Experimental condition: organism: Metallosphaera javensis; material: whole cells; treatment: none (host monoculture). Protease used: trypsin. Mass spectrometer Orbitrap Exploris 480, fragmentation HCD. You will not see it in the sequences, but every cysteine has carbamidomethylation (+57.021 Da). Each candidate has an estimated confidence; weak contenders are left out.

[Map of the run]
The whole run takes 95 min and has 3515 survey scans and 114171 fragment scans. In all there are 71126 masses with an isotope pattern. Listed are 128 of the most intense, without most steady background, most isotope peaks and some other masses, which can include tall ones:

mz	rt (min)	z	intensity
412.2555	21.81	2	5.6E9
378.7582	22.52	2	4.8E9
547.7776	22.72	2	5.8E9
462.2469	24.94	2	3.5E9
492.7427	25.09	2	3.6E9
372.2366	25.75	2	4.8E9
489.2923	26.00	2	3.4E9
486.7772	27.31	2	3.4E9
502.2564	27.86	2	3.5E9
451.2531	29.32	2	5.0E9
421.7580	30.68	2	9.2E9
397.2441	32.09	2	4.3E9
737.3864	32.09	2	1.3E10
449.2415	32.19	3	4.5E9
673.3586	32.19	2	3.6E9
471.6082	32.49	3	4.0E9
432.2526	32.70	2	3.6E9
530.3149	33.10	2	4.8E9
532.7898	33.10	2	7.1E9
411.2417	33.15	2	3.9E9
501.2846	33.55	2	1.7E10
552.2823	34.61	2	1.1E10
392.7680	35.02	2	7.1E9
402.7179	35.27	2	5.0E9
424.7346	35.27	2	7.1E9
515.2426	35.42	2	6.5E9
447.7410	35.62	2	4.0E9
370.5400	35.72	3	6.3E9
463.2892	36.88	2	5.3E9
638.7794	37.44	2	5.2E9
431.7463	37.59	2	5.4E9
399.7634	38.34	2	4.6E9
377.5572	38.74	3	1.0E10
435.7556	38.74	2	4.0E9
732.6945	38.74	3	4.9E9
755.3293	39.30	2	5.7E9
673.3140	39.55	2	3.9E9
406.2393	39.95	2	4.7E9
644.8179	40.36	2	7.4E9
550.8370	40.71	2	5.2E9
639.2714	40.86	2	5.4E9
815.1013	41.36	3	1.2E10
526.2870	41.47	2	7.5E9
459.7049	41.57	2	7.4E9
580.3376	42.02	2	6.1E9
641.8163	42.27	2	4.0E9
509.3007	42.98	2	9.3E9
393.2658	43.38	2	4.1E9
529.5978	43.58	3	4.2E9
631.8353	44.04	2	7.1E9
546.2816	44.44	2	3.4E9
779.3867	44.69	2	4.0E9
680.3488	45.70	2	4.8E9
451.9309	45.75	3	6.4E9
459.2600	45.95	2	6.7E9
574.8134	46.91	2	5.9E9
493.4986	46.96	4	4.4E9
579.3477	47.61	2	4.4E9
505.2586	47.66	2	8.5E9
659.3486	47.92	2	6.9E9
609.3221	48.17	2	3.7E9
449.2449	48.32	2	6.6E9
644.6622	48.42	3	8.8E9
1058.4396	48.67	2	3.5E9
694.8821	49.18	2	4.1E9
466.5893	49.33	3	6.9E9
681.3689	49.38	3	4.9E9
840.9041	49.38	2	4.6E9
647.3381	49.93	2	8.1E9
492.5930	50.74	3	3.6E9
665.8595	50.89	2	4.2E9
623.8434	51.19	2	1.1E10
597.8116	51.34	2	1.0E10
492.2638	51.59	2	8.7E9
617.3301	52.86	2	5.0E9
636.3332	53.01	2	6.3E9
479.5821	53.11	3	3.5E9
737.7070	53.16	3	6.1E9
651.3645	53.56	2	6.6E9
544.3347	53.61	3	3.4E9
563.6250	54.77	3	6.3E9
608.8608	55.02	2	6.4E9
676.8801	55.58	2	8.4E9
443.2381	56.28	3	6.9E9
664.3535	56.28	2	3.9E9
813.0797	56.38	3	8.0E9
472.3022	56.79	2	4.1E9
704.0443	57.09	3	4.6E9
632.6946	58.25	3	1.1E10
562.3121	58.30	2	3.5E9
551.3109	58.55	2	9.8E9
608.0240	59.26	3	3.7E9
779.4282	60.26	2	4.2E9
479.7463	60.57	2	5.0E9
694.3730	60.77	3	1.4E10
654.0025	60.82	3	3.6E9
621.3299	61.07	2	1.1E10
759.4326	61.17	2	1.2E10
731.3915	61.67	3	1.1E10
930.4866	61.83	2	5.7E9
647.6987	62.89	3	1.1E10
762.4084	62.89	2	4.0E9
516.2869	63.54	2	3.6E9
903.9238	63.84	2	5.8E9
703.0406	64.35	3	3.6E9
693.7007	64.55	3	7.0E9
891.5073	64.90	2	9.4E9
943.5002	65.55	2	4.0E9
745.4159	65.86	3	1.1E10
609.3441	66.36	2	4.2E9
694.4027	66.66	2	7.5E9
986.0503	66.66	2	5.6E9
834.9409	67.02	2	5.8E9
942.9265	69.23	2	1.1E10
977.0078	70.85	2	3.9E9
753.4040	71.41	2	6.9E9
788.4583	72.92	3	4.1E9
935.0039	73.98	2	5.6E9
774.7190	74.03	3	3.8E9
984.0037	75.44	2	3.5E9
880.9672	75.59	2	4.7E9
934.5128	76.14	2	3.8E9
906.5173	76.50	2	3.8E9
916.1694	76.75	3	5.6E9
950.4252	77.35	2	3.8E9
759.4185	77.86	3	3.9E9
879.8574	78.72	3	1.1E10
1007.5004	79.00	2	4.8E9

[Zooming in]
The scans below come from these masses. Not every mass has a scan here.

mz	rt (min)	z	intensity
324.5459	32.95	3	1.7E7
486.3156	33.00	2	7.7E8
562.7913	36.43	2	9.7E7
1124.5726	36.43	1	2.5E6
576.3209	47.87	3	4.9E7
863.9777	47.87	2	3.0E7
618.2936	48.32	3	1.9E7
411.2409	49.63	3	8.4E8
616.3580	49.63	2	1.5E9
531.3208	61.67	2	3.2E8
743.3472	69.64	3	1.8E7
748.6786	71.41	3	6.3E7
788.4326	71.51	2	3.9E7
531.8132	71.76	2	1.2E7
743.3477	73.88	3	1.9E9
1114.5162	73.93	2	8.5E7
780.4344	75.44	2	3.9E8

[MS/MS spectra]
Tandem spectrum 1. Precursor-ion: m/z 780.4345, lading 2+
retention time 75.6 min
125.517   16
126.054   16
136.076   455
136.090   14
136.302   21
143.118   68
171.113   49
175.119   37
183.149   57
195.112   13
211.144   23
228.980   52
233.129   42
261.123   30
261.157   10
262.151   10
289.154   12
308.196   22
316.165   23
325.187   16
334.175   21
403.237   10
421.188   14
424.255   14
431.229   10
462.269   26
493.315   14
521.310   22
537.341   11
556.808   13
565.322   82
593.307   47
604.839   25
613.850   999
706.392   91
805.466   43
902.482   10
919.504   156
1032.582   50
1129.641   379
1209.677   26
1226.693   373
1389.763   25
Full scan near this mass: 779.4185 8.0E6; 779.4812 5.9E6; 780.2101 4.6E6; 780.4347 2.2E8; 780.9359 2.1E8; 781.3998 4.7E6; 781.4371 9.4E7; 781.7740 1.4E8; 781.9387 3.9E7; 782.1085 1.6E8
Rank 1: GIYPPINVLMSLSR, 99%
Matched peaks:
125.517   16 [unknown]
126.054   16 [unknown]
136.076   455 [Y immonium]
136.090   14 [unknown]
136.302   21 [unknown]
143.118   68 [a2]
171.113   49 [b2]
175.119   37 [y1]
183.149   57 [int PI-CO]
195.112   13 [int PP]
211.144   23 [int PI]
228.980   52 [unknown]
233.129   42 [int YP-CO]
261.123   30 [int YP]
261.157   10 [unknown]
262.151   10 [y2]
289.154   12 [unknown]
308.196   22 [int PPI]
316.165   23 [b3-H2O]
325.187   16 [int PIN]
334.175   21 [b3]
403.237   10 [y7++]
421.188   14 [unknown]
424.255   14 [int PINV]
431.229   10 [b4]
462.269   26 [y4]
493.315   14 [unknown]
521.310   22 [int PPINV]
537.341   11 [int PINVL]
556.808   13 [y10-NH3++]
565.322   82 [y10++]
593.307   47 [y5]
604.839   25 [y11-H2O++]
613.850   999 [y11++]
706.392   91 [y6]
805.466   43 [y7]
902.482   10 [y8-NH3]
919.504   156 [y8]
1032.582   50 [y9]
1129.641   379 [y10]
1209.677   26 [y11-NH3]
1226.693   373 [y11]
1389.763   25 [y12]

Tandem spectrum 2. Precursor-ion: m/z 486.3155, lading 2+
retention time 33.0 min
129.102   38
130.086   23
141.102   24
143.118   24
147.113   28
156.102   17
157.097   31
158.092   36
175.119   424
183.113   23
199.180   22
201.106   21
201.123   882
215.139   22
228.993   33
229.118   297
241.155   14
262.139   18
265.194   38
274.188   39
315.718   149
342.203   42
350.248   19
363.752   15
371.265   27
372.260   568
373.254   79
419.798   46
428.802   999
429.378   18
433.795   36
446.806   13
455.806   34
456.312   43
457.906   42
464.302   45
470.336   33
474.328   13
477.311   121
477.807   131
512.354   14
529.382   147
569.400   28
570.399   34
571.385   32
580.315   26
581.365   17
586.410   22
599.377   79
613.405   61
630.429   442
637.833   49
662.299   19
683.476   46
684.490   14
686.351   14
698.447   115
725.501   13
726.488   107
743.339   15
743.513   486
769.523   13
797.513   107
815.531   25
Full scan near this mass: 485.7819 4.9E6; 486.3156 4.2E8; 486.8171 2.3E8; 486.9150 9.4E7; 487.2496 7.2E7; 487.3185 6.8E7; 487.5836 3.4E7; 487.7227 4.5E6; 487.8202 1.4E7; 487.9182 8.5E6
Rank 1: DILTK(+14.02)IVR, 90%
Matched peaks:
129.102   38 [unknown]
130.086   23 [unknown]
141.102   24 [unknown]
143.118   24 [unknown]
147.113   28 [unknown]
156.102   17 [unknown]
157.097   31 [unknown]
158.092   36 [y1-NH3]
175.119   424 [y1]
183.113   23 [unknown]
199.180   22 [unknown]
201.106   21 [unknown]
201.123   882 [a2]
215.139   22 [int LT]
228.993   33 [unknown]
229.118   297 [b2]
241.155   14 [unknown]
262.139   18 [unknown]
265.194   38 [y4++]
274.188   39 [y2]
315.718   149 [y5++]
342.203   42 [b3]
350.248   19 [unknown]
363.752   15 [unknown]
371.265   27 [unknown]
372.260   568 [y6++]
373.254   79 [unknown]
419.798   46 [y7-H2O++]
428.802   999 [y7++]
429.378   18 [unknown]
433.795   36 [unknown]
446.806   13 [unknown]
455.806   34 [unknown]
456.312   43 [unknown]
457.906   42 [unknown]
464.302   45 [unknown]
470.336   33 [int ILTK(+14.02)]
474.328   13 [unknown]
477.311   121 [p-H2O++]
477.807   131 [p-NH3++]
512.354   14 [y4-NH3]
529.382   147 [y4]
569.400   28 [unknown]
570.399   34 [unknown]
571.385   32 [unknown]
580.315   26 [unknown]
581.365   17 [unknown]
586.410   22 [unknown]
599.377   79 [unknown]
613.405   61 [y5-NH3]
630.429   442 [y5]
637.833   49 [unknown]
662.299   19 [unknown]
683.476   46 [unknown]
684.490   14 [unknown]
686.351   14 [unknown]
698.447   115 [b6]
725.501   13 [y6-H2O]
726.488   107 [y6-NH3]
743.339   15 [unknown]
743.513   486 [y6]
769.523   13 [a7]
797.513   107 [b7]
815.531   25 [unknown]

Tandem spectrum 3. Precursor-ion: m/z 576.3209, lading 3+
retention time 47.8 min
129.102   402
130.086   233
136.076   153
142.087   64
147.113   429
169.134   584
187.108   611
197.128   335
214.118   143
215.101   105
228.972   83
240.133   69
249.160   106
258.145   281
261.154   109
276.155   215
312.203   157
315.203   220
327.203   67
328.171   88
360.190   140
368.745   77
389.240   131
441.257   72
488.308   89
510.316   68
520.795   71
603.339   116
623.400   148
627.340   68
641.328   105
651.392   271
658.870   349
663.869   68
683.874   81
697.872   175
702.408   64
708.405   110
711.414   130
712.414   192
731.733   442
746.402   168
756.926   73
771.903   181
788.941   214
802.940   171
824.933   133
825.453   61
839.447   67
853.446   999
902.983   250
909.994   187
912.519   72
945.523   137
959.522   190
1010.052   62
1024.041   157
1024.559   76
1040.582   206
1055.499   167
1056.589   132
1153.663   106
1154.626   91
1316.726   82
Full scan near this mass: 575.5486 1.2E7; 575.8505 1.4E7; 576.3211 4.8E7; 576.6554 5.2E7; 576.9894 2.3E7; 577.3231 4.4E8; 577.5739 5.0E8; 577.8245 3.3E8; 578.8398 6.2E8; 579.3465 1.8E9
Rank 1: DVPVYLGQDRPILNK, 99%
Matched peaks:
129.102   402 [y1-H2O]
130.086   233 [y1-NH3]
136.076   153 [Y immonium]
142.087   64 [unknown]
147.113   429 [y1]
169.134   584 [unknown]
187.108   611 [a2]
197.128   335 [unknown]
214.118   143 [unknown]
215.101   105 [b2]
228.972   83 [unknown]
240.133   69 [unknown]
249.160   106 [unknown]
258.145   281 [unknown]
261.154   109 [y2]
276.155   215 [unknown]
312.203   157 [unknown]
315.203   220 [unknown]
327.203   67 [unknown]
328.171   88 [unknown]
360.190   140 [int PVY]
368.745   77 [unknown]
389.240   131 [unknown]
441.257   72 [unknown]
488.308   89 [unknown]
510.316   68 [unknown]
520.795   71 [y9++]
603.339   116 [unknown]
623.400   148 [unknown]
627.340   68 [unknown]
641.328   105 [unknown]
651.392   271 [unknown]
658.870   349 [y11++]
663.869   68 [unknown]
683.874   81 [unknown]
697.872   175 [unknown]
702.408   64 [unknown]
708.405   110 [y12++]
711.414   130 [unknown]
712.414   192 [unknown]
731.733   442 [unknown]
746.402   168 [unknown]
756.926   73 [y13++]
771.903   181 [unknown]
788.941   214 [unknown]
802.940   171 [unknown]
824.933   133 [unknown]
825.453   61 [unknown]
839.447   67 [unknown]
853.446   999 [unknown]
902.983   250 [unknown]
909.994   187 [unknown]
912.519   72 [unknown]
945.523   137 [unknown]
959.522   190 [unknown]
1010.052   62 [unknown]
1024.041   157 [unknown]
1024.559   76 [unknown]
1040.582   206 [y9]
1055.499   167 [unknown]
1056.589   132 [unknown]
1153.663   106 [y10]
1154.626   91 [unknown]
1316.726   82 [y11]

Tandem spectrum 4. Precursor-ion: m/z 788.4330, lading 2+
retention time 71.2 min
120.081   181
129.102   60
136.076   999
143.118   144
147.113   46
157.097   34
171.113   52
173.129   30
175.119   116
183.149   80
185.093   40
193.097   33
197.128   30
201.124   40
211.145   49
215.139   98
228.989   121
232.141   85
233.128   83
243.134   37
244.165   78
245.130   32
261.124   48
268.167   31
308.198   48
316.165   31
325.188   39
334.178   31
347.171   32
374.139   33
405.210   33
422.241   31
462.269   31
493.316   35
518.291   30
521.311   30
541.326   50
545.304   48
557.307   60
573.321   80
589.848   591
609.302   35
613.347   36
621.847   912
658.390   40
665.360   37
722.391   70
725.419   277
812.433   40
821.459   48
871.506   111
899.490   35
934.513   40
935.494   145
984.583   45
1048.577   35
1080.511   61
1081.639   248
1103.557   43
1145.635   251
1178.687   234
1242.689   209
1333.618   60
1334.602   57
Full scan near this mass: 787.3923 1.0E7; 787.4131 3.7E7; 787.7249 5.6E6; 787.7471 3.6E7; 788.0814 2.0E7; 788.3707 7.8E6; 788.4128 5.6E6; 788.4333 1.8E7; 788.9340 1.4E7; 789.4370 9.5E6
Against scan 1, this peptide measures about 16.00 Da heavier. Shared peaks include scan 1's b2, b3, y1 and y4. Shifted by that mass: that scan's y5 to 609.302, y6 to 722.391, y7 to 821.459, y8 to 935.494, y9 to 1048.577.
Rank 1: GIYPPINVLM(+15.99)SLSR, 99%
Matched peaks:
120.081   181 [unknown]
129.102   60 [unknown]
136.076   999 [Y immonium]
143.118   144 [a2]
147.113   46 [unknown]
157.097   34 [unknown]
171.113   52 [b2]
173.129   30 [int SL-CO]
175.119   116 [y1]
183.149   80 [int PI-CO]
185.093   40 [unknown]
193.097   33 [unknown]
197.128   30 [unknown]
201.124   40 [int SL]
211.145   49 [int PI]
215.139   98 [unknown]
228.989   121 [unknown]
232.141   85 [unknown]
233.128   83 [int YP-CO]
243.134   37 [unknown]
244.165   78 [unknown]
245.130   32 [unknown]
261.124   48 [int YP]
268.167   31 [unknown]
308.198   48 [int PPI]
316.165   31 [b3-H2O]
325.188   39 [int PIN]
334.178   31 [b3]
347.171   32 [unknown]
374.139   33 [unknown]
405.210   33 [unknown]
422.241   31 [int PPIN]
462.269   31 [y4]
493.316   35 [unknown]
518.291   30 [unknown]
521.311   30 [int PPINV]
541.326   50 [unknown]
545.304   48 [y5-CH4SO]
557.307   60 [unknown]
573.321   80 [y10++]
589.848   591 [y11-CH4SO++]
609.302   35 [y5]
613.347   36 [unknown]
621.847   912 [y11++]
658.390   40 [y6-CH4SO]
665.360   37 [unknown]
722.391   70 [y6]
725.419   277 [unknown]
812.433   40 [unknown]
821.459   48 [y7]
871.506   111 [y8-CH4SO]
899.490   35 [unknown]
934.513   40 [unknown]
935.494   145 [y8]
984.583   45 [y9-CH4SO]
1048.577   35 [y9]
1080.511   61 [unknown]
1081.639   248 [y10-CH4SO]
1103.557   43 [unknown]
1145.635   251 [y10]
1178.687   234 [y11-CH4SO]
1242.689   209 [y11]
1333.618   60 [unknown]
1334.602   57 [unknown]

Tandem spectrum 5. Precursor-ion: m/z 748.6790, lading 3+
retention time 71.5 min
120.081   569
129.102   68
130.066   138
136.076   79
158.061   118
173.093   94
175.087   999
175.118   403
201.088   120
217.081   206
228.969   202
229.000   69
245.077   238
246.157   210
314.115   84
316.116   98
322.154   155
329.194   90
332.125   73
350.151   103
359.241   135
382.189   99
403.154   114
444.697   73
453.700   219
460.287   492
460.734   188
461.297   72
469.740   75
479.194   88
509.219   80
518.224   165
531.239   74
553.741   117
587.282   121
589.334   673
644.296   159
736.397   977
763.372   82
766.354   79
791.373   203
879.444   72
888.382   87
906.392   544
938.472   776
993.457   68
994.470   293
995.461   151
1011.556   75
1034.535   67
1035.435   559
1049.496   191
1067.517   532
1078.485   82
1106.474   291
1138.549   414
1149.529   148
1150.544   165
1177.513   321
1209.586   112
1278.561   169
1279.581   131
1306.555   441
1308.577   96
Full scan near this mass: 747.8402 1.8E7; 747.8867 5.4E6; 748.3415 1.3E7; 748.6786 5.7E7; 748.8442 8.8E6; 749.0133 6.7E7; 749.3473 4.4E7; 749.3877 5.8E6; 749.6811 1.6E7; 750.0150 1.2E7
Rank 1: TAREEGFDEAAEW(+15.99)FETLAR, 90%
Matched peaks:
120.081   569 [F immonium]
129.102   68 [unknown]
130.066   138 [unknown]
136.076   79 [unknown]
158.061   118 [unknown]
173.093   94 [b2]
175.087   999 [unknown]
175.118   403 [y1]
201.088   120 [int EA]
217.081   206 [int DE-CO]
228.969   202 [unknown]
229.000   69 [unknown]
245.077   238 [int DE]
246.157   210 [y2]
314.115   84 [int EW(+15.99)-H2O]
316.116   98 [int EEG]
322.154   155 [int W(+15.99)F-CO]
329.194   90 [b3]
332.125   73 [int EW(+15.99)]
350.151   103 [int W(+15.99)F]
359.241   135 [y3]
382.189   99 [unknown]
403.154   114 [unknown]
444.697   73 [b8-H2O++]
453.700   219 [b8++]
460.287   492 [y4]
460.734   188 [y7-H2O++]
461.297   72 [unknown]
469.740   75 [y7++]
479.194   88 [int EW(+15.99)F]
509.219   80 [b9-H2O++]
518.224   165 [b9++]
531.239   74 [unknown]
553.741   117 [b10++]
587.282   121 [b5]
589.334   673 [y5]
644.296   159 [b6]
736.397   977 [y6]
763.372   82 [a7]
766.354   79 [unknown]
791.373   203 [b7]
879.444   72 [unknown]
888.382   87 [b8-H2O]
906.392   544 [b8]
938.472   776 [y7]
993.457   68 [unknown]
994.470   293 [unknown]
995.461   151 [unknown]
1011.556   75 [unknown]
1034.535   67 [unknown]
1035.435   559 [b9]
1049.496   191 [y8-H2O]
1067.517   532 [y8]
1078.485   82 [a10]
1106.474   291 [b10]
1138.549   414 [y9]
1149.529   148 [unknown]
1150.544   165 [unknown]
1177.513   321 [b11]
1209.586   112 [y10]
1278.561   169 [a12]
1279.581   131 [unknown]
1306.555   441 [b12]
1308.577   96 [unknown]

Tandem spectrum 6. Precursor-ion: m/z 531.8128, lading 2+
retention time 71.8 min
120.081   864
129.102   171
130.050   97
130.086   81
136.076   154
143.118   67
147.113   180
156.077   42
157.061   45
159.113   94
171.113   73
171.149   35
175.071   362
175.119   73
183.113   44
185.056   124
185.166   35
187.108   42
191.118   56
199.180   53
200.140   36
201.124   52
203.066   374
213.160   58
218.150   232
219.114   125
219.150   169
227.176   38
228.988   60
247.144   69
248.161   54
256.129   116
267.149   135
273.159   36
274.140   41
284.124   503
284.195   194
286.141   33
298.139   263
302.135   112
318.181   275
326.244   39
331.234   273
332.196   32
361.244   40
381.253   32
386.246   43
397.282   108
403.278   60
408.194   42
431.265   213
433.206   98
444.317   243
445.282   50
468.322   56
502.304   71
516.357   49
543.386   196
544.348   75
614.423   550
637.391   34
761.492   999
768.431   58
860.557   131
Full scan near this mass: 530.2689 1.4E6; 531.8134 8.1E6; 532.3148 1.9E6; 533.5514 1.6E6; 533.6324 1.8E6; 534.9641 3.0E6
Rank 1: N(+0.98)SVFAVLLAK, 98%
Matched peaks:
120.081   864 [F immonium]
129.102   171 [y1-H2O]
130.050   97 [unknown]
130.086   81 [y1-NH3]
136.076   154 [unknown]
143.118   67 [int AV-CO]
147.113   180 [y1]
156.077   42 [unknown]
157.061   45 [unknown]
159.113   94 [int SV-CO]
171.113   73 [int AV]
171.149   35 [unknown]
175.071   362 [a2]
175.119   73 [unknown]
183.113   44 [unknown]
185.056   124 [b2-H2O]
185.166   35 [int VL-CO]
187.108   42 [int SV]
191.118   56 [int FA-CO]
199.180   53 [int LL-CO]
200.140   36 [y2-H2O]
201.124   52 [y2-NH3]
203.066   374 [b2]
213.160   58 [int VL]
218.150   232 [y2]
219.114   125 [int FA]
219.150   169 [int VF-CO]
227.176   38 [int LL]
228.988   60 [unknown]
247.144   69 [int VF]
248.161   54 [unknown]
256.129   116 [unknown]
267.149   135 [unknown]
273.159   36 [unknown]
274.140   41 [a3]
284.124   503 [b3-H2O]
284.195   194 [int AVL]
286.141   33 [unknown]
298.139   263 [unknown]
302.135   112 [b3]
318.181   275 [int VFA]
326.244   39 [int VLL]
331.234   273 [y3]
332.196   32 [unknown]
361.244   40 [unknown]
381.253   32 [y7++]
386.246   43 [unknown]
397.282   108 [int AVLL]
403.278   60 [unknown]
408.194   42 [unknown]
431.265   213 [int FAVL]
433.206   98 [unknown]
444.317   243 [y4]
445.282   50 [unknown]
468.322   56 [unknown]
502.304   71 [unknown]
516.357   49 [unknown]
543.386   196 [y5]
544.348   75 [unknown]
614.423   550 [y6]
637.391   34 [unknown]
761.492   999 [y7]
768.431   58 [unknown]
860.557   131 [y8]

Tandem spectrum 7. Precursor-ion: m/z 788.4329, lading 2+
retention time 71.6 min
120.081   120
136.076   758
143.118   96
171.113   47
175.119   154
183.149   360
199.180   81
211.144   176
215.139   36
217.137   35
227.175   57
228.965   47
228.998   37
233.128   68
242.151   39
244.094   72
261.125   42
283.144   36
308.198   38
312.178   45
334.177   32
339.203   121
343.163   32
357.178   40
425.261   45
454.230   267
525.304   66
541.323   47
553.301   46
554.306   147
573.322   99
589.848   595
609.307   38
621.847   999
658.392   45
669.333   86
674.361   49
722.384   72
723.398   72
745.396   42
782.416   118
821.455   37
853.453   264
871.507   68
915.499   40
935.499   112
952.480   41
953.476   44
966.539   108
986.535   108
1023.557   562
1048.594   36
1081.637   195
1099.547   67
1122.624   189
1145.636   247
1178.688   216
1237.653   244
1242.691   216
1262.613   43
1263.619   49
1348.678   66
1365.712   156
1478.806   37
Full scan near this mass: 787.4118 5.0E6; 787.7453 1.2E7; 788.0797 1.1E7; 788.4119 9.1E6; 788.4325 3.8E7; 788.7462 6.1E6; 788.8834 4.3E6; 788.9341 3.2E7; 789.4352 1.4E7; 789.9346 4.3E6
The same precursor as scan 4 and at about the same time. Recurring here: that scan's y5, y6, y7, y8, y10, y10++, y11 and y11++.
Rank 1: GIYPPINVLM(+15.99)SLSR, 99%
Matched peaks:
120.081   120 [unknown]
136.076   758 [Y immonium]
143.118   96 [a2]
171.113   47 [b2]
175.119   154 [y1]
183.149   360 [unknown]
199.180   81 [unknown]
211.144   176 [unknown]
215.139   36 [unknown]
217.137   35 [unknown]
227.175   57 [unknown]
228.965   47 [unknown]
228.998   37 [unknown]
233.128   68 [unknown]
242.151   39 [unknown]
244.094   72 [unknown]
261.125   42 [unknown]
283.144   36 [unknown]
308.198   38 [int PPI]
312.178   45 [unknown]
334.177   32 [b3]
339.203   121 [unknown]
343.163   32 [unknown]
357.178   40 [unknown]
425.261   45 [unknown]
454.230   267 [unknown]
525.304   66 [unknown]
541.323   47 [y10-CH4SO++]
553.301   46 [unknown]
554.306   147 [unknown]
573.322   99 [y10++]
589.848   595 [y11-CH4SO++]
609.307   38 [y5]
621.847   999 [y11++]
658.392   45 [y6-CH4SO]
669.333   86 [unknown]
674.361   49 [unknown]
722.384   72 [y6]
723.398   72 [unknown]
745.396   42 [unknown]
782.416   118 [unknown]
821.455   37 [y7]
853.453   264 [unknown]
871.507   68 [y8-CH4SO]
915.499   40 [unknown]
935.499   112 [y8]
952.480   41 [unknown]
953.476   44 [unknown]
966.539   108 [unknown]
986.535   108 [unknown]
1023.557   562 [unknown]
1048.594   36 [unknown]
1081.637   195 [y10-CH4SO]
1099.547   67 [unknown]
1122.624   189 [unknown]
1145.636   247 [y10]
1178.688   216 [y11-CH4SO]
1237.653   244 [unknown]
1242.691   216 [y11]
1262.613   43 [unknown]
1263.619   49 [unknown]
1348.678   66 [unknown]
1365.712   156 [unknown]
1478.806   37 [unknown]

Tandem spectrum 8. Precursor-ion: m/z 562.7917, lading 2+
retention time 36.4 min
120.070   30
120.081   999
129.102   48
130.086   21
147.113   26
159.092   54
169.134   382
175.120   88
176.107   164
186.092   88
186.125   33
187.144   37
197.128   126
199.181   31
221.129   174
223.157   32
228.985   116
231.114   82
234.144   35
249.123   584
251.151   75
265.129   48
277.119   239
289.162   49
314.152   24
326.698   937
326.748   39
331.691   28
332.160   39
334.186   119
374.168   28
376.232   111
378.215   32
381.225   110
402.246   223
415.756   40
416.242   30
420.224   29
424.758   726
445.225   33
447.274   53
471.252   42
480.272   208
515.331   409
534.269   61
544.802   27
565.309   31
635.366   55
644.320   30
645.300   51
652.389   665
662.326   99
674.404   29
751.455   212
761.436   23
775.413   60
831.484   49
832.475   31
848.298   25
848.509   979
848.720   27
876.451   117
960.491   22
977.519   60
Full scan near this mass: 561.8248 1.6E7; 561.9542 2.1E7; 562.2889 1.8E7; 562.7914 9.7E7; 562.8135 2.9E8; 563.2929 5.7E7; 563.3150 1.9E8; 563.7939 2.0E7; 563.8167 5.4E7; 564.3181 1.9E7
Rank 1: FTTIQNWSK, 99%
Matched peaks:
120.070   30 [unknown]
120.081   999 [F immonium]
129.102   48 [y1-H2O]
130.086   21 [y1-NH3]
147.113   26 [y1]
159.092   54 [W immonium]
169.134   382 [unknown]
175.120   88 [unknown]
176.107   164 [unknown]
186.092   88 [unknown]
186.125   33 [unknown]
187.144   37 [unknown]
197.128   126 [unknown]
199.181   31 [unknown]
221.129   174 [a2]
223.157   32 [unknown]
228.985   116 [unknown]
231.114   82 [b2-H2O]
234.144   35 [y2]
249.123   584 [b2]
251.151   75 [unknown]
265.129   48 [unknown]
277.119   239 [unknown]
289.162   49 [unknown]
314.152   24 [unknown]
326.698   937 [unknown]
326.748   39 [unknown]
331.691   28 [unknown]
332.160   39 [b3-H2O]
334.186   119 [unknown]
374.168   28 [unknown]
376.232   111 [unknown]
378.215   32 [unknown]
381.225   110 [unknown]
402.246   223 [unknown]
415.756   40 [unknown]
416.242   30 [unknown]
420.224   29 [y3]
424.758   726 [unknown]
445.225   33 [unknown]
447.274   53 [unknown]
471.252   42 [unknown]
480.272   208 [unknown]
515.331   409 [unknown]
534.269   61 [y4]
544.802   27 [unknown]
565.309   31 [unknown]
635.366   55 [unknown]
644.320   30 [y5-H2O]
645.300   51 [y5-NH3]
652.389   665 [unknown]
662.326   99 [y5]
674.404   29 [unknown]
751.455   212 [unknown]
761.436   23 [unknown]
775.413   60 [y6]
831.484   49 [unknown]
832.475   31 [unknown]
848.298   25 [unknown]
848.509   979 [unknown]
848.720   27 [unknown]
876.451   117 [y7]
960.491   22 [y8-NH3]
977.519   60 [y8]

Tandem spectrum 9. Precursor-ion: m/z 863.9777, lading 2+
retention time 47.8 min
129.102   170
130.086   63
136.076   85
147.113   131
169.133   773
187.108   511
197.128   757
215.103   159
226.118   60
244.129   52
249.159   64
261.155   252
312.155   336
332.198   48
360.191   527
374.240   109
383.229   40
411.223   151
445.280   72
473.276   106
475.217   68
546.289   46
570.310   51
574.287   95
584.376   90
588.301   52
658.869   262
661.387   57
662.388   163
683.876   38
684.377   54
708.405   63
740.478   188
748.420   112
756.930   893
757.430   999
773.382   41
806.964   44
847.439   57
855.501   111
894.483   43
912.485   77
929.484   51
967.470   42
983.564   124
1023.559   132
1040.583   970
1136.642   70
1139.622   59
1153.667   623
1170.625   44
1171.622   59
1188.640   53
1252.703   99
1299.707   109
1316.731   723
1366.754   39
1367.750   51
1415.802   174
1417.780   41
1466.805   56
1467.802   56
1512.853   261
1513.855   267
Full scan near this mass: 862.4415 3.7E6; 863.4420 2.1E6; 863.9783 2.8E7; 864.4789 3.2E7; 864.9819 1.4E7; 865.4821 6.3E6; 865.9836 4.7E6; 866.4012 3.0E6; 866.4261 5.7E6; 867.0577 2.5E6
The same neutral mass as scan 3, in a different charge state and at about the same time. The peaks in common include scan 3's y1, y2, y9, y10, y11, y11++, y12++ and y13++.
Rank 1: DVPVYLGQDRPILNK, 99%
Matched peaks:
129.102   170 [y1-H2O]
130.086   63 [y1-NH3]
136.076   85 [Y immonium]
147.113   131 [y1]
169.133   773 [int VP-CO]
187.108   511 [a2]
197.128   757 [int VP]
215.103   159 [b2]
226.118   60 [unknown]
244.129   52 [y2-NH3]
249.159   64 [unknown]
261.155   252 [y2]
312.155   336 [b3]
332.198   48 [unknown]
360.191   527 [int PVY]
374.240   109 [y3]
383.229   40 [a4]
411.223   151 [b4]
445.280   72 [unknown]
473.276   106 [int PVYL]
475.217   68 [unknown]
546.289   46 [a5]
570.310   51 [unknown]
574.287   95 [b5]
584.376   90 [y5]
588.301   52 [unknown]
658.869   262 [y11++]
661.387   57 [unknown]
662.388   163 [unknown]
683.876   38 [unknown]
684.377   54 [unknown]
708.405   63 [y12++]
740.478   188 [y6]
748.420   112 [y13-NH3++]
756.930   893 [y13++]
757.430   999 [y13++ iso1]
773.382   41 [unknown]
806.964   44 [unknown]
847.439   57 [unknown]
855.501   111 [y7]
894.483   43 [unknown]
912.485   77 [unknown]
929.484   51 [unknown]
967.470   42 [unknown]
983.564   124 [y8]
1023.559   132 [y9-NH3]
1040.583   970 [y9]
1136.642   70 [y10-NH3]
1139.622   59 [unknown]
1153.667   623 [y10]
1170.625   44 [unknown]
1171.622   59 [unknown]
1188.640   53 [unknown]
1252.703   99 [unknown]
1299.707   109 [y11-NH3]
1316.731   723 [y11]
1366.754   39 [unknown]
1367.750   51 [unknown]
1415.802   174 [y12]
1417.780   41 [unknown]
1466.805   56 [b13]
1467.802   56 [b13 iso1]
1512.853   261 [y13]
1513.855   267 [y13 iso1]

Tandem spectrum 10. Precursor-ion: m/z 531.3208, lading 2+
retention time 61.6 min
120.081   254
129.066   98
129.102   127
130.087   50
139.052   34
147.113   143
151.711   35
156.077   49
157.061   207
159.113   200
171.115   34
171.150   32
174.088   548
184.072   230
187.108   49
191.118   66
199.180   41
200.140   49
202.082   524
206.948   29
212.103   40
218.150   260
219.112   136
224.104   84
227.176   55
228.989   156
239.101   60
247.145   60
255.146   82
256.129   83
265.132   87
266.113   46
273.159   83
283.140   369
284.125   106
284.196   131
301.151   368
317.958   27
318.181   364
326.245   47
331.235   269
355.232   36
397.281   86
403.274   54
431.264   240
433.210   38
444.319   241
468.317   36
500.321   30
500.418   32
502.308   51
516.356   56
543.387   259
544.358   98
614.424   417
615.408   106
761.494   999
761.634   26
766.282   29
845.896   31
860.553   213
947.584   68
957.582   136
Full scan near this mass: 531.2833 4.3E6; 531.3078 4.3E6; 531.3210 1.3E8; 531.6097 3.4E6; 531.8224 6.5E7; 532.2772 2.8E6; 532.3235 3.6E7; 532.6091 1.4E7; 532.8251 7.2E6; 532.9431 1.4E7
Compared with scan 6, the neutral mass is about 0.98 Da lighter. The peaks in common include scan 6's y1, y2, y3, y4, y5, y6, y7 and y8. Moved by the same mass: scan 6's b2 to 202.082, b3 to 301.151.
Rank 1: NSVFAVLLAK, 99%
Matched peaks:
120.081   254 [F immonium]
129.066   98 [unknown]
129.102   127 [y1-H2O]
130.087   50 [y1-NH3]
139.052   34 [unknown]
147.113   143 [y1]
151.711   35 [unknown]
156.077   49 [unknown]
157.061   207 [unknown]
159.113   200 [int SV-CO]
171.115   34 [unknown]
171.150   32 [unknown]
174.088   548 [a2]
184.072   230 [b2-H2O]
187.108   49 [int SV]
191.118   66 [int FA-CO]
199.180   41 [int LL-CO]
200.140   49 [y2-H2O]
202.082   524 [b2]
206.948   29 [unknown]
212.103   40 [unknown]
218.150   260 [y2]
219.112   136 [int FA]
224.104   84 [unknown]
227.176   55 [int LL]
228.989   156 [unknown]
239.101   60 [unknown]
247.145   60 [int VF]
255.146   82 [unknown]
256.129   83 [unknown]
265.132   87 [unknown]
266.113   46 [unknown]
273.159   83 [a3]
283.140   369 [b3-H2O]
284.125   106 [b3-NH3]
284.196   131 [int AVL]
301.151   368 [b3]
317.958   27 [unknown]
318.181   364 [int VFA]
326.245   47 [int VLL]
331.235   269 [y3]
355.232   36 [unknown]
397.281   86 [int AVLL]
403.274   54 [unknown]
431.264   240 [int FAVL]
433.210   38 [unknown]
444.319   241 [y4]
468.317   36 [unknown]
500.321   30 [unknown]
500.418   32 [unknown]
502.308   51 [unknown]
516.356   56 [unknown]
543.387   259 [y5]
544.358   98 [unknown]
614.424   417 [y6]
615.408   106 [unknown]
761.494   999 [y7]
761.634   26 [unknown]
766.282   29 [unknown]
845.896   31 [unknown]
860.553   213 [y8]
947.584   68 [y9]
957.582   136 [unknown]

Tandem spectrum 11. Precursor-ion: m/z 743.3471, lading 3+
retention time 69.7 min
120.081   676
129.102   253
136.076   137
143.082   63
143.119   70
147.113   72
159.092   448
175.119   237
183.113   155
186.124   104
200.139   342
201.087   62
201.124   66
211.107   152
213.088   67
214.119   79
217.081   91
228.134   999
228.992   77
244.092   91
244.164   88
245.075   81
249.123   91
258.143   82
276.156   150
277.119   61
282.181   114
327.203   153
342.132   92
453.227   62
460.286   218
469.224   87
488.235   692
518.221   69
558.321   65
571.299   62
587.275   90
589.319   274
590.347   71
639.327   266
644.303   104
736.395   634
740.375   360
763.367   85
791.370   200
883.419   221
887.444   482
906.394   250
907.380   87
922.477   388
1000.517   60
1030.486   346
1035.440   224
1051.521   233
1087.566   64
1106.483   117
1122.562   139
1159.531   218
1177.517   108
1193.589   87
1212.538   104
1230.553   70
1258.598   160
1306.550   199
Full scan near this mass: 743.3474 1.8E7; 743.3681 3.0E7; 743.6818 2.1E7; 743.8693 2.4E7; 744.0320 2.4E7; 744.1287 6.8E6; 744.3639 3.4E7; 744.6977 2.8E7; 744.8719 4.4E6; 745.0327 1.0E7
Compared with scan 5, the neutral mass is about 16.00 Da lighter. Shared peaks include scan 5's b9, b9++, b10, b11, b12, y1, y4 and y6. Shifted by that mass: that scan's y7 to 922.477, y8 to 1051.521, y9 to 1122.562, y10 to 1193.589.
Rank 1: TAREEGFDEAAEWFETLAR, 99%
Matched peaks:
120.081   676 [F immonium]
129.102   253 [unknown]
136.076   137 [unknown]
143.082   63 [unknown]
143.119   70 [unknown]
147.113   72 [unknown]
159.092   448 [W immonium]
175.119   237 [y1]
183.113   155 [unknown]
186.124   104 [unknown]
200.139   342 [unknown]
201.087   62 [unknown]
201.124   66 [unknown]
211.107   152 [unknown]
213.088   67 [unknown]
214.119   79 [unknown]
217.081   91 [unknown]
228.134   999 [unknown]
228.992   77 [unknown]
244.092   91 [unknown]
244.164   88 [unknown]
245.075   81 [unknown]
249.123   91 [unknown]
258.143   82 [unknown]
276.156   150 [unknown]
277.119   61 [unknown]
282.181   114 [unknown]
327.203   153 [unknown]
342.132   92 [unknown]
453.227   62 [y7-NH3++]
460.286   218 [y4]
469.224   87 [unknown]
488.235   692 [unknown]
518.221   69 [b9++]
558.321   65 [unknown]
571.299   62 [unknown]
587.275   90 [b5]
589.319   274 [y5]
590.347   71 [unknown]
639.327   266 [unknown]
644.303   104 [b6]
736.395   634 [y6]
740.375   360 [unknown]
763.367   85 [a7]
791.370   200 [b7]
883.419   221 [unknown]
887.444   482 [unknown]
906.394   250 [b8]
907.380   87 [unknown]
922.477   388 [y7]
1000.517   60 [unknown]
1030.486   346 [unknown]
1035.440   224 [b9]
1051.521   233 [y8]
1087.566   64 [unknown]
1106.483   117 [b10]
1122.562   139 [y9]
1159.531   218 [unknown]
1177.517   108 [b11]
1193.589   87 [y10]
1212.538   104 [unknown]
1230.553   70 [unknown]
1258.598   160 [unknown]
1306.550   199 [b12]
Further peaks fit a co-eluting peptide: LNVEFFFTPDEK [z=2] - y1 147.113, b2 228.134, y2 276.156, b3 327.203, y4 488.235, y7 883.419, y8 1030.486, y9 1159.531, y10 1258.598

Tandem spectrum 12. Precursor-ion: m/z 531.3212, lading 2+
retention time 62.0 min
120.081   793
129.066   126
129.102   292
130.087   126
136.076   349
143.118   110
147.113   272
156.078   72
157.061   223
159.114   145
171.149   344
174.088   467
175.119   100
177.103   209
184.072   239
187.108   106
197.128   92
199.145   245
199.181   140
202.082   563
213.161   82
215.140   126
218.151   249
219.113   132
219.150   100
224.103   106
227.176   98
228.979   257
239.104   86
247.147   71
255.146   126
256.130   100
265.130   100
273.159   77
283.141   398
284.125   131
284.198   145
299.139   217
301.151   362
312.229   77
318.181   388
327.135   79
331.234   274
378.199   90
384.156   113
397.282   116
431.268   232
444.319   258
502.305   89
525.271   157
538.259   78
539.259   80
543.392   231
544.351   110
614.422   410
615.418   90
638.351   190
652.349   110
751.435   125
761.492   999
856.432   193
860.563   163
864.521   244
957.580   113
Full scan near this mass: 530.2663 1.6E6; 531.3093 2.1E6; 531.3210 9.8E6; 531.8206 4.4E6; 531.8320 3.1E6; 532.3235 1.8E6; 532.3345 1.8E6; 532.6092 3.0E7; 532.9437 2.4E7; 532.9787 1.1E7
The same precursor as scan 10 and at about the same time. The peaks in common include scan 10's y1, y2, y3, y4, y5, y6, y7 and y8.
Rank 1: NSVFAVLLAK, 99%
Matched peaks:
120.081   793 [F immonium]
129.066   126 [unknown]
129.102   292 [y1-H2O]
130.087   126 [y1-NH3]
136.076   349 [unknown]
143.118   110 [unknown]
147.113   272 [y1]
156.078   72 [unknown]
157.061   223 [unknown]
159.114   145 [int SV-CO]
171.149   344 [unknown]
174.088   467 [a2]
175.119   100 [unknown]
177.103   209 [unknown]
184.072   239 [b2-H2O]
187.108   106 [int SV]
197.128   92 [unknown]
199.145   245 [unknown]
199.181   140 [int LL-CO]
202.082   563 [b2]
213.161   82 [int VL]
215.140   126 [unknown]
218.151   249 [y2]
219.113   132 [int FA]
219.150   100 [unknown]
224.103   106 [unknown]
227.176   98 [int LL]
228.979   257 [unknown]
239.104   86 [unknown]
247.147   71 [unknown]
255.146   126 [unknown]
256.130   100 [unknown]
265.130   100 [unknown]
273.159   77 [a3]
283.141   398 [b3-H2O]
284.125   131 [b3-NH3]
284.198   145 [int AVL]
299.139   217 [unknown]
301.151   362 [b3]
312.229   77 [unknown]
318.181   388 [int VFA]
327.135   79 [unknown]
331.234   274 [y3]
378.199   90 [unknown]
384.156   113 [unknown]
397.282   116 [int AVLL]
431.268   232 [int FAVL]
444.319   258 [y4]
502.305   89 [unknown]
525.271   157 [unknown]
538.259   78 [unknown]
539.259   80 [unknown]
543.392   231 [y5]
544.351   110 [unknown]
614.422   410 [y6]
615.418   90 [unknown]
638.351   190 [unknown]
652.349   110 [unknown]
751.435   125 [unknown]
761.492   999 [y7]
856.432   193 [unknown]
860.563   163 [y8]
864.521   244 [unknown]
957.580   113 [unknown]
Further peaks fit a co-eluting peptide: VVLLIFSSGK [z=2] - b2 199.145, b3 312.229, y4 378.199, y5 525.271, y6 638.351, y7 751.435, y8 864.521

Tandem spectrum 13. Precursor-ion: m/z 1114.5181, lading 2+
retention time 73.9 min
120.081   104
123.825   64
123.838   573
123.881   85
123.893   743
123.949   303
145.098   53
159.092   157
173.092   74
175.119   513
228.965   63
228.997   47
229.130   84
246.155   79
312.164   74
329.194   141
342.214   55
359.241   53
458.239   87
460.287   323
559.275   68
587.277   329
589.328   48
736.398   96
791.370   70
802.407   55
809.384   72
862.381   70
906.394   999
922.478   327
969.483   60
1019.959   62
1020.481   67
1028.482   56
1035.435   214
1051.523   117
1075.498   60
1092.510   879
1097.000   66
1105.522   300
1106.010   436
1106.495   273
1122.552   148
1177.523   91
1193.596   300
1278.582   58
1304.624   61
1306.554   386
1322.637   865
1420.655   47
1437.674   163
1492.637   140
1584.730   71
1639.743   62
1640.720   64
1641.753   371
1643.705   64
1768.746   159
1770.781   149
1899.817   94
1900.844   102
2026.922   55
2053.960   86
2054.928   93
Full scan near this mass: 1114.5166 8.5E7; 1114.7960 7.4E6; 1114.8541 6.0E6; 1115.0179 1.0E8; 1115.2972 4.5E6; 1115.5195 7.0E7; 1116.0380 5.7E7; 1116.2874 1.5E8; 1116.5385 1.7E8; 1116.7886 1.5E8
Same neutral mass as scan 11, in a different charge state, but 4 min later. The peaks in common include scan 11's y1, y4, y5, y6, y7, y8, y9 and y10.
Rank 1: TAREEGFDEAAEWFETLAR, 99%
Matched peaks:
120.081   104 [F immonium]
123.825   64 [unknown]
123.838   573 [unknown]
123.881   85 [unknown]
123.893   743 [unknown]
123.949   303 [unknown]
145.098   53 [a2]
159.092   157 [W immonium]
173.092   74 [b2]
175.119   513 [y1]
228.965   63 [unknown]
228.997   47 [unknown]
229.130   84 [y2-NH3]
246.155   79 [y2]
312.164   74 [b3-NH3]
329.194   141 [b3]
342.214   55 [y3-NH3]
359.241   53 [y3]
458.239   87 [b4]
460.287   323 [y4]
559.275   68 [unknown]
587.277   329 [b5]
589.328   48 [y5]
736.398   96 [y6]
791.370   70 [b7]
802.407   55 [unknown]
809.384   72 [unknown]
862.381   70 [unknown]
906.394   999 [b8]
922.478   327 [y7]
969.483   60 [unknown]
1019.959   62 [y17-NH3++]
1020.481   67 [unknown]
1028.482   56 [y17++]
1035.435   214 [b9]
1051.523   117 [y8]
1075.498   60 [unknown]
1092.510   879 [unknown]
1097.000   66 [unknown]
1105.522   300 [p-H2O++]
1106.010   436 [p-NH3++]
1106.495   273 [unknown]
1122.552   148 [y9]
1177.523   91 [b11]
1193.596   300 [y10]
1278.582   58 [unknown]
1304.624   61 [y11-H2O]
1306.554   386 [b12]
1322.637   865 [y11]
1420.655   47 [y12-NH3]
1437.674   163 [y12]
1492.637   140 [b13]
1584.730   71 [y13]
1639.743   62 [unknown]
1640.720   64 [unknown]
1641.753   371 [y14]
1643.705   64 [unknown]
1768.746   159 [b15]
1770.781   149 [y15]
1899.817   94 [unknown]
1900.844   102 [unknown]
2026.922   55 [unknown]
2053.960   86 [unknown]
2054.928   93 [unknown]

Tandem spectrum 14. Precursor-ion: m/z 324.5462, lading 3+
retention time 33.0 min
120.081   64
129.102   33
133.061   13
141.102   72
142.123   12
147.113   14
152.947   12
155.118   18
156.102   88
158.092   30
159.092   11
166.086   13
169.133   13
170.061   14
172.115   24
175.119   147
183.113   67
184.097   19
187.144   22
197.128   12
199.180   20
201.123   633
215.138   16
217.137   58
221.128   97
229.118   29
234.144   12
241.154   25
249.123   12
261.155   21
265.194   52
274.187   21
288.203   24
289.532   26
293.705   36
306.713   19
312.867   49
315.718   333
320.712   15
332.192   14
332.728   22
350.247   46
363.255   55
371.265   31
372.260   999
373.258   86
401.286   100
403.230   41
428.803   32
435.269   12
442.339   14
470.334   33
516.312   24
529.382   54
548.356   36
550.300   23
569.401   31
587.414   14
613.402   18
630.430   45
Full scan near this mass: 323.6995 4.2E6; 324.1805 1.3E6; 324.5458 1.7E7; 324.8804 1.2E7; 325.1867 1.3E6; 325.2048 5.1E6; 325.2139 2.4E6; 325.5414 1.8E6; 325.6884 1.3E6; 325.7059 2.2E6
Rank 1: DILTK(+14.02)IVR, 35%
Matched peaks:
120.081   64 [unknown]
129.102   33 [unknown]
133.061   13 [unknown]
141.102   72 [unknown]
142.123   12 [unknown]
147.113   14 [unknown]
152.947   12 [unknown]
155.118   18 [unknown]
156.102   88 [unknown]
158.092   30 [y1-NH3]
159.092   11 [unknown]
166.086   13 [unknown]
169.133   13 [unknown]
170.061   14 [unknown]
172.115   24 [unknown]
175.119   147 [y1]
183.113   67 [unknown]
184.097   19 [unknown]
187.144   22 [int LT-CO]
197.128   12 [int LT-H2O]
199.180   20 [unknown]
201.123   633 [a2]
215.138   16 [int LT]
217.137   58 [unknown]
221.128   97 [unknown]
229.118   29 [b2]
234.144   12 [unknown]
241.154   25 [unknown]
249.123   12 [unknown]
261.155   21 [unknown]
265.194   52 [y4++]
274.187   21 [y2]
288.203   24 [unknown]
289.532   26 [unknown]
293.705   36 [unknown]
306.713   19 [y5-H2O++]
312.867   49 [unknown]
315.718   333 [y5++]
320.712   15 [unknown]
332.192   14 [unknown]
332.728   22 [unknown]
350.247   46 [unknown]
363.255   55 [y6-H2O++]
371.265   31 [unknown]
372.260   999 [y6++]
373.258   86 [unknown]
401.286   100 [unknown]
403.230   41 [unknown]
428.803   32 [y7++]
435.269   12 [unknown]
442.339   14 [unknown]
470.334   33 [int ILTK(+14.02)]
516.312   24 [unknown]
529.382   54 [y4]
548.356   36 [unknown]
550.300   23 [unknown]
569.401   31 [unknown]
587.414   14 [unknown]
613.402   18 [y5-NH3]
630.430   45 [y5]

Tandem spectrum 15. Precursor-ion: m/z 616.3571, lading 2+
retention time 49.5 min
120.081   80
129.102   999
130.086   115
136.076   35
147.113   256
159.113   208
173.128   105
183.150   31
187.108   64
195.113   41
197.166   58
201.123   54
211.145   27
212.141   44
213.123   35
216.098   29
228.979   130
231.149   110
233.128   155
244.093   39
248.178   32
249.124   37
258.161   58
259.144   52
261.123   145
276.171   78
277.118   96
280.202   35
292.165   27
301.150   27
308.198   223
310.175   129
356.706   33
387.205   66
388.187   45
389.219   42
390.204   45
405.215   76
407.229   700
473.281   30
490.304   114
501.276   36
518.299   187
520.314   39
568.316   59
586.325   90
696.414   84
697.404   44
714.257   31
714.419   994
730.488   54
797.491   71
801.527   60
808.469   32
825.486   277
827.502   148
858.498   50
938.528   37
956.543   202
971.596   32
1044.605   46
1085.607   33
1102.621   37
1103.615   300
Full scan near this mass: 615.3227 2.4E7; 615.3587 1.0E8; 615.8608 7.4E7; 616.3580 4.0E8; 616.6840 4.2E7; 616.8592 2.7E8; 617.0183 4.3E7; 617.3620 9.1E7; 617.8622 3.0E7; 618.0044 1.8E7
Rank 1: KFELPPLPYK, 99%
Matched peaks:
120.081   80 [F immonium]
129.102   999 [y1-H2O]
130.086   115 [y1-NH3]
136.076   35 [Y immonium]
147.113   256 [y1]
159.113   208 [unknown]
173.128   105 [unknown]
183.150   31 [int LP-CO]
187.108   64 [unknown]
195.113   41 [int PP]
197.166   58 [unknown]
201.123   54 [unknown]
211.145   27 [int LP]
212.141   44 [unknown]
213.123   35 [unknown]
216.098   29 [unknown]
228.979   130 [unknown]
231.149   110 [unknown]
233.128   155 [int PY-CO]
244.093   39 [unknown]
248.178   32 [a2]
249.124   37 [int FE-CO]
258.161   58 [b2-H2O]
259.144   52 [b2-NH3]
261.123   145 [int PY]
276.171   78 [b2]
277.118   96 [int FE]
280.202   35 [unknown]
292.165   27 [y2-H2O]
301.150   27 [unknown]
308.198   223 [int LPP]
310.175   129 [y2]
356.706   33 [b6++]
387.205   66 [b3-H2O]
388.187   45 [b3-NH3]
389.219   42 [y3-H2O]
390.204   45 [y3-NH3]
405.215   76 [b3]
407.229   700 [y3]
473.281   30 [unknown]
490.304   114 [a4]
501.276   36 [b4-NH3]
518.299   187 [b4]
520.314   39 [y4]
568.316   59 [int PPLPY]
586.325   90 [unknown]
696.414   84 [unknown]
697.404   44 [unknown]
714.257   31 [unknown]
714.419   994 [y6]
730.488   54 [unknown]
797.491   71 [a7]
801.527   60 [unknown]
808.469   32 [b7-NH3]
825.486   277 [b7]
827.502   148 [y7]
858.498   50 [unknown]
938.528   37 [y8-H2O]
956.543   202 [y8]
971.596   32 [unknown]
1044.605   46 [unknown]
1085.607   33 [b9]
1102.621   37 [unknown]
1103.615   300 [y9]

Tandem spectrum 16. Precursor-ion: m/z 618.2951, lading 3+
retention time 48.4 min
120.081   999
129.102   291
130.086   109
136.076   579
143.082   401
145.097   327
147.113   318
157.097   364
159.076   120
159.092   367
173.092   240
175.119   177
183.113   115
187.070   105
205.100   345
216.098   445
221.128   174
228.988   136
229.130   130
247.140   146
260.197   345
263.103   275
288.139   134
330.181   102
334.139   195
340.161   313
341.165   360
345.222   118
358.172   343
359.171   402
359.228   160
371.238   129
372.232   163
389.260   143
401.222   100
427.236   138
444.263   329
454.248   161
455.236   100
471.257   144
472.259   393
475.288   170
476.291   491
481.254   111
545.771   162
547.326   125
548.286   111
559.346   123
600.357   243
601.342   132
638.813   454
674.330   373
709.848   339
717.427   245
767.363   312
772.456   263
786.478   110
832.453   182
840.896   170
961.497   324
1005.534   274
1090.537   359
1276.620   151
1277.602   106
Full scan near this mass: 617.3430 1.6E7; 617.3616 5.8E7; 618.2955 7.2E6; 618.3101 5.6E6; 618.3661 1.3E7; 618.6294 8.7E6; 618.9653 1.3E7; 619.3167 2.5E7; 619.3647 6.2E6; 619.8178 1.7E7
Rank 1: ATFDAAWEEDTK(+14.02)ELGR, 55%; ATFDAAWEEDTKE(+14.02)LGR, 30%
Too few site-determining ions to place the modification firmly.
Matched peaks for the leading candidate:
120.081   999 [F immonium]
129.102   291 [unknown]
130.086   109 [unknown]
136.076   579 [unknown]
143.082   401 [unknown]
145.097   327 [a2]
147.113   318 [unknown]
157.097   364 [unknown]
159.076   120 [unknown]
159.092   367 [W immonium]
173.092   240 [b2]
175.119   177 [y1]
183.113   115 [unknown]
187.070   105 [unknown]
205.100   345 [unknown]
216.098   445 [unknown]
221.128   174 [unknown]
228.988   136 [unknown]
229.130   130 [unknown]
247.140   146 [unknown]
260.197   345 [unknown]
263.103   275 [unknown]
288.139   134 [unknown]
330.181   102 [unknown]
334.139   195 [int FDA]
340.161   313 [unknown]
341.165   360 [unknown]
345.222   118 [y3]
358.172   343 [unknown]
359.171   402 [unknown]
359.228   160 [unknown]
371.238   129 [unknown]
372.232   163 [unknown]
389.260   143 [unknown]
401.222   100 [unknown]
427.236   138 [unknown]
444.263   329 [unknown]
454.248   161 [unknown]
455.236   100 [unknown]
471.257   144 [unknown]
472.259   393 [unknown]
475.288   170 [unknown]
476.291   491 [unknown]
481.254   111 [y8++]
545.771   162 [y9++]
547.326   125 [unknown]
548.286   111 [unknown]
559.346   123 [unknown]
600.357   243 [unknown]
601.342   132 [unknown]
638.813   454 [y10++]
674.330   373 [y11++]
709.848   339 [y12++]
717.427   245 [y6]
767.363   312 [y13++]
772.456   263 [unknown]
786.478   110 [unknown]
832.453   182 [y7]
840.896   170 [y14++]
961.497   324 [y8]
1005.534   274 [unknown]
1090.537   359 [y9]
1276.620   151 [y10]
1277.602   106 [unknown]

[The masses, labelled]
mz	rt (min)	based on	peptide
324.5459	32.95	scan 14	DILTK(+14.02)IVR (only a guess)
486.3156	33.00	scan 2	DILTK(+14.02)IVR
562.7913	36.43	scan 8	FTTIQNWSK
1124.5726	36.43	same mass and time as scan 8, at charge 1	FTTIQNWSK
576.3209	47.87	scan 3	DVPVYLGQDRPILNK
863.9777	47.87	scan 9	DVPVYLGQDRPILNK
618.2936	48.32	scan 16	ATFDAAWEEDTK(+14.02)ELGR (site uncertain)
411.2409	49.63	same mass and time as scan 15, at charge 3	KFELPPLPYK
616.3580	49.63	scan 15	KFELPPLPYK
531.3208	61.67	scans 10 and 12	NSVFAVLLAK
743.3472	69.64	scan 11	TAREEGFDEAAEWFETLAR
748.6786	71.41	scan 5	TAREEGFDEAAEW(+15.99)FETLAR
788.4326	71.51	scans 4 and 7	GIYPPINVLM(+15.99)SLSR
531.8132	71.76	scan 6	N(+0.98)SVFAVLLAK
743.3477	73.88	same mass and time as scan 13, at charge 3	TAREEGFDEAAEWFETLAR
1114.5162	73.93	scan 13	TAREEGFDEAAEWFETLAR
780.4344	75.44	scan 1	GIYPPINVLMSLSR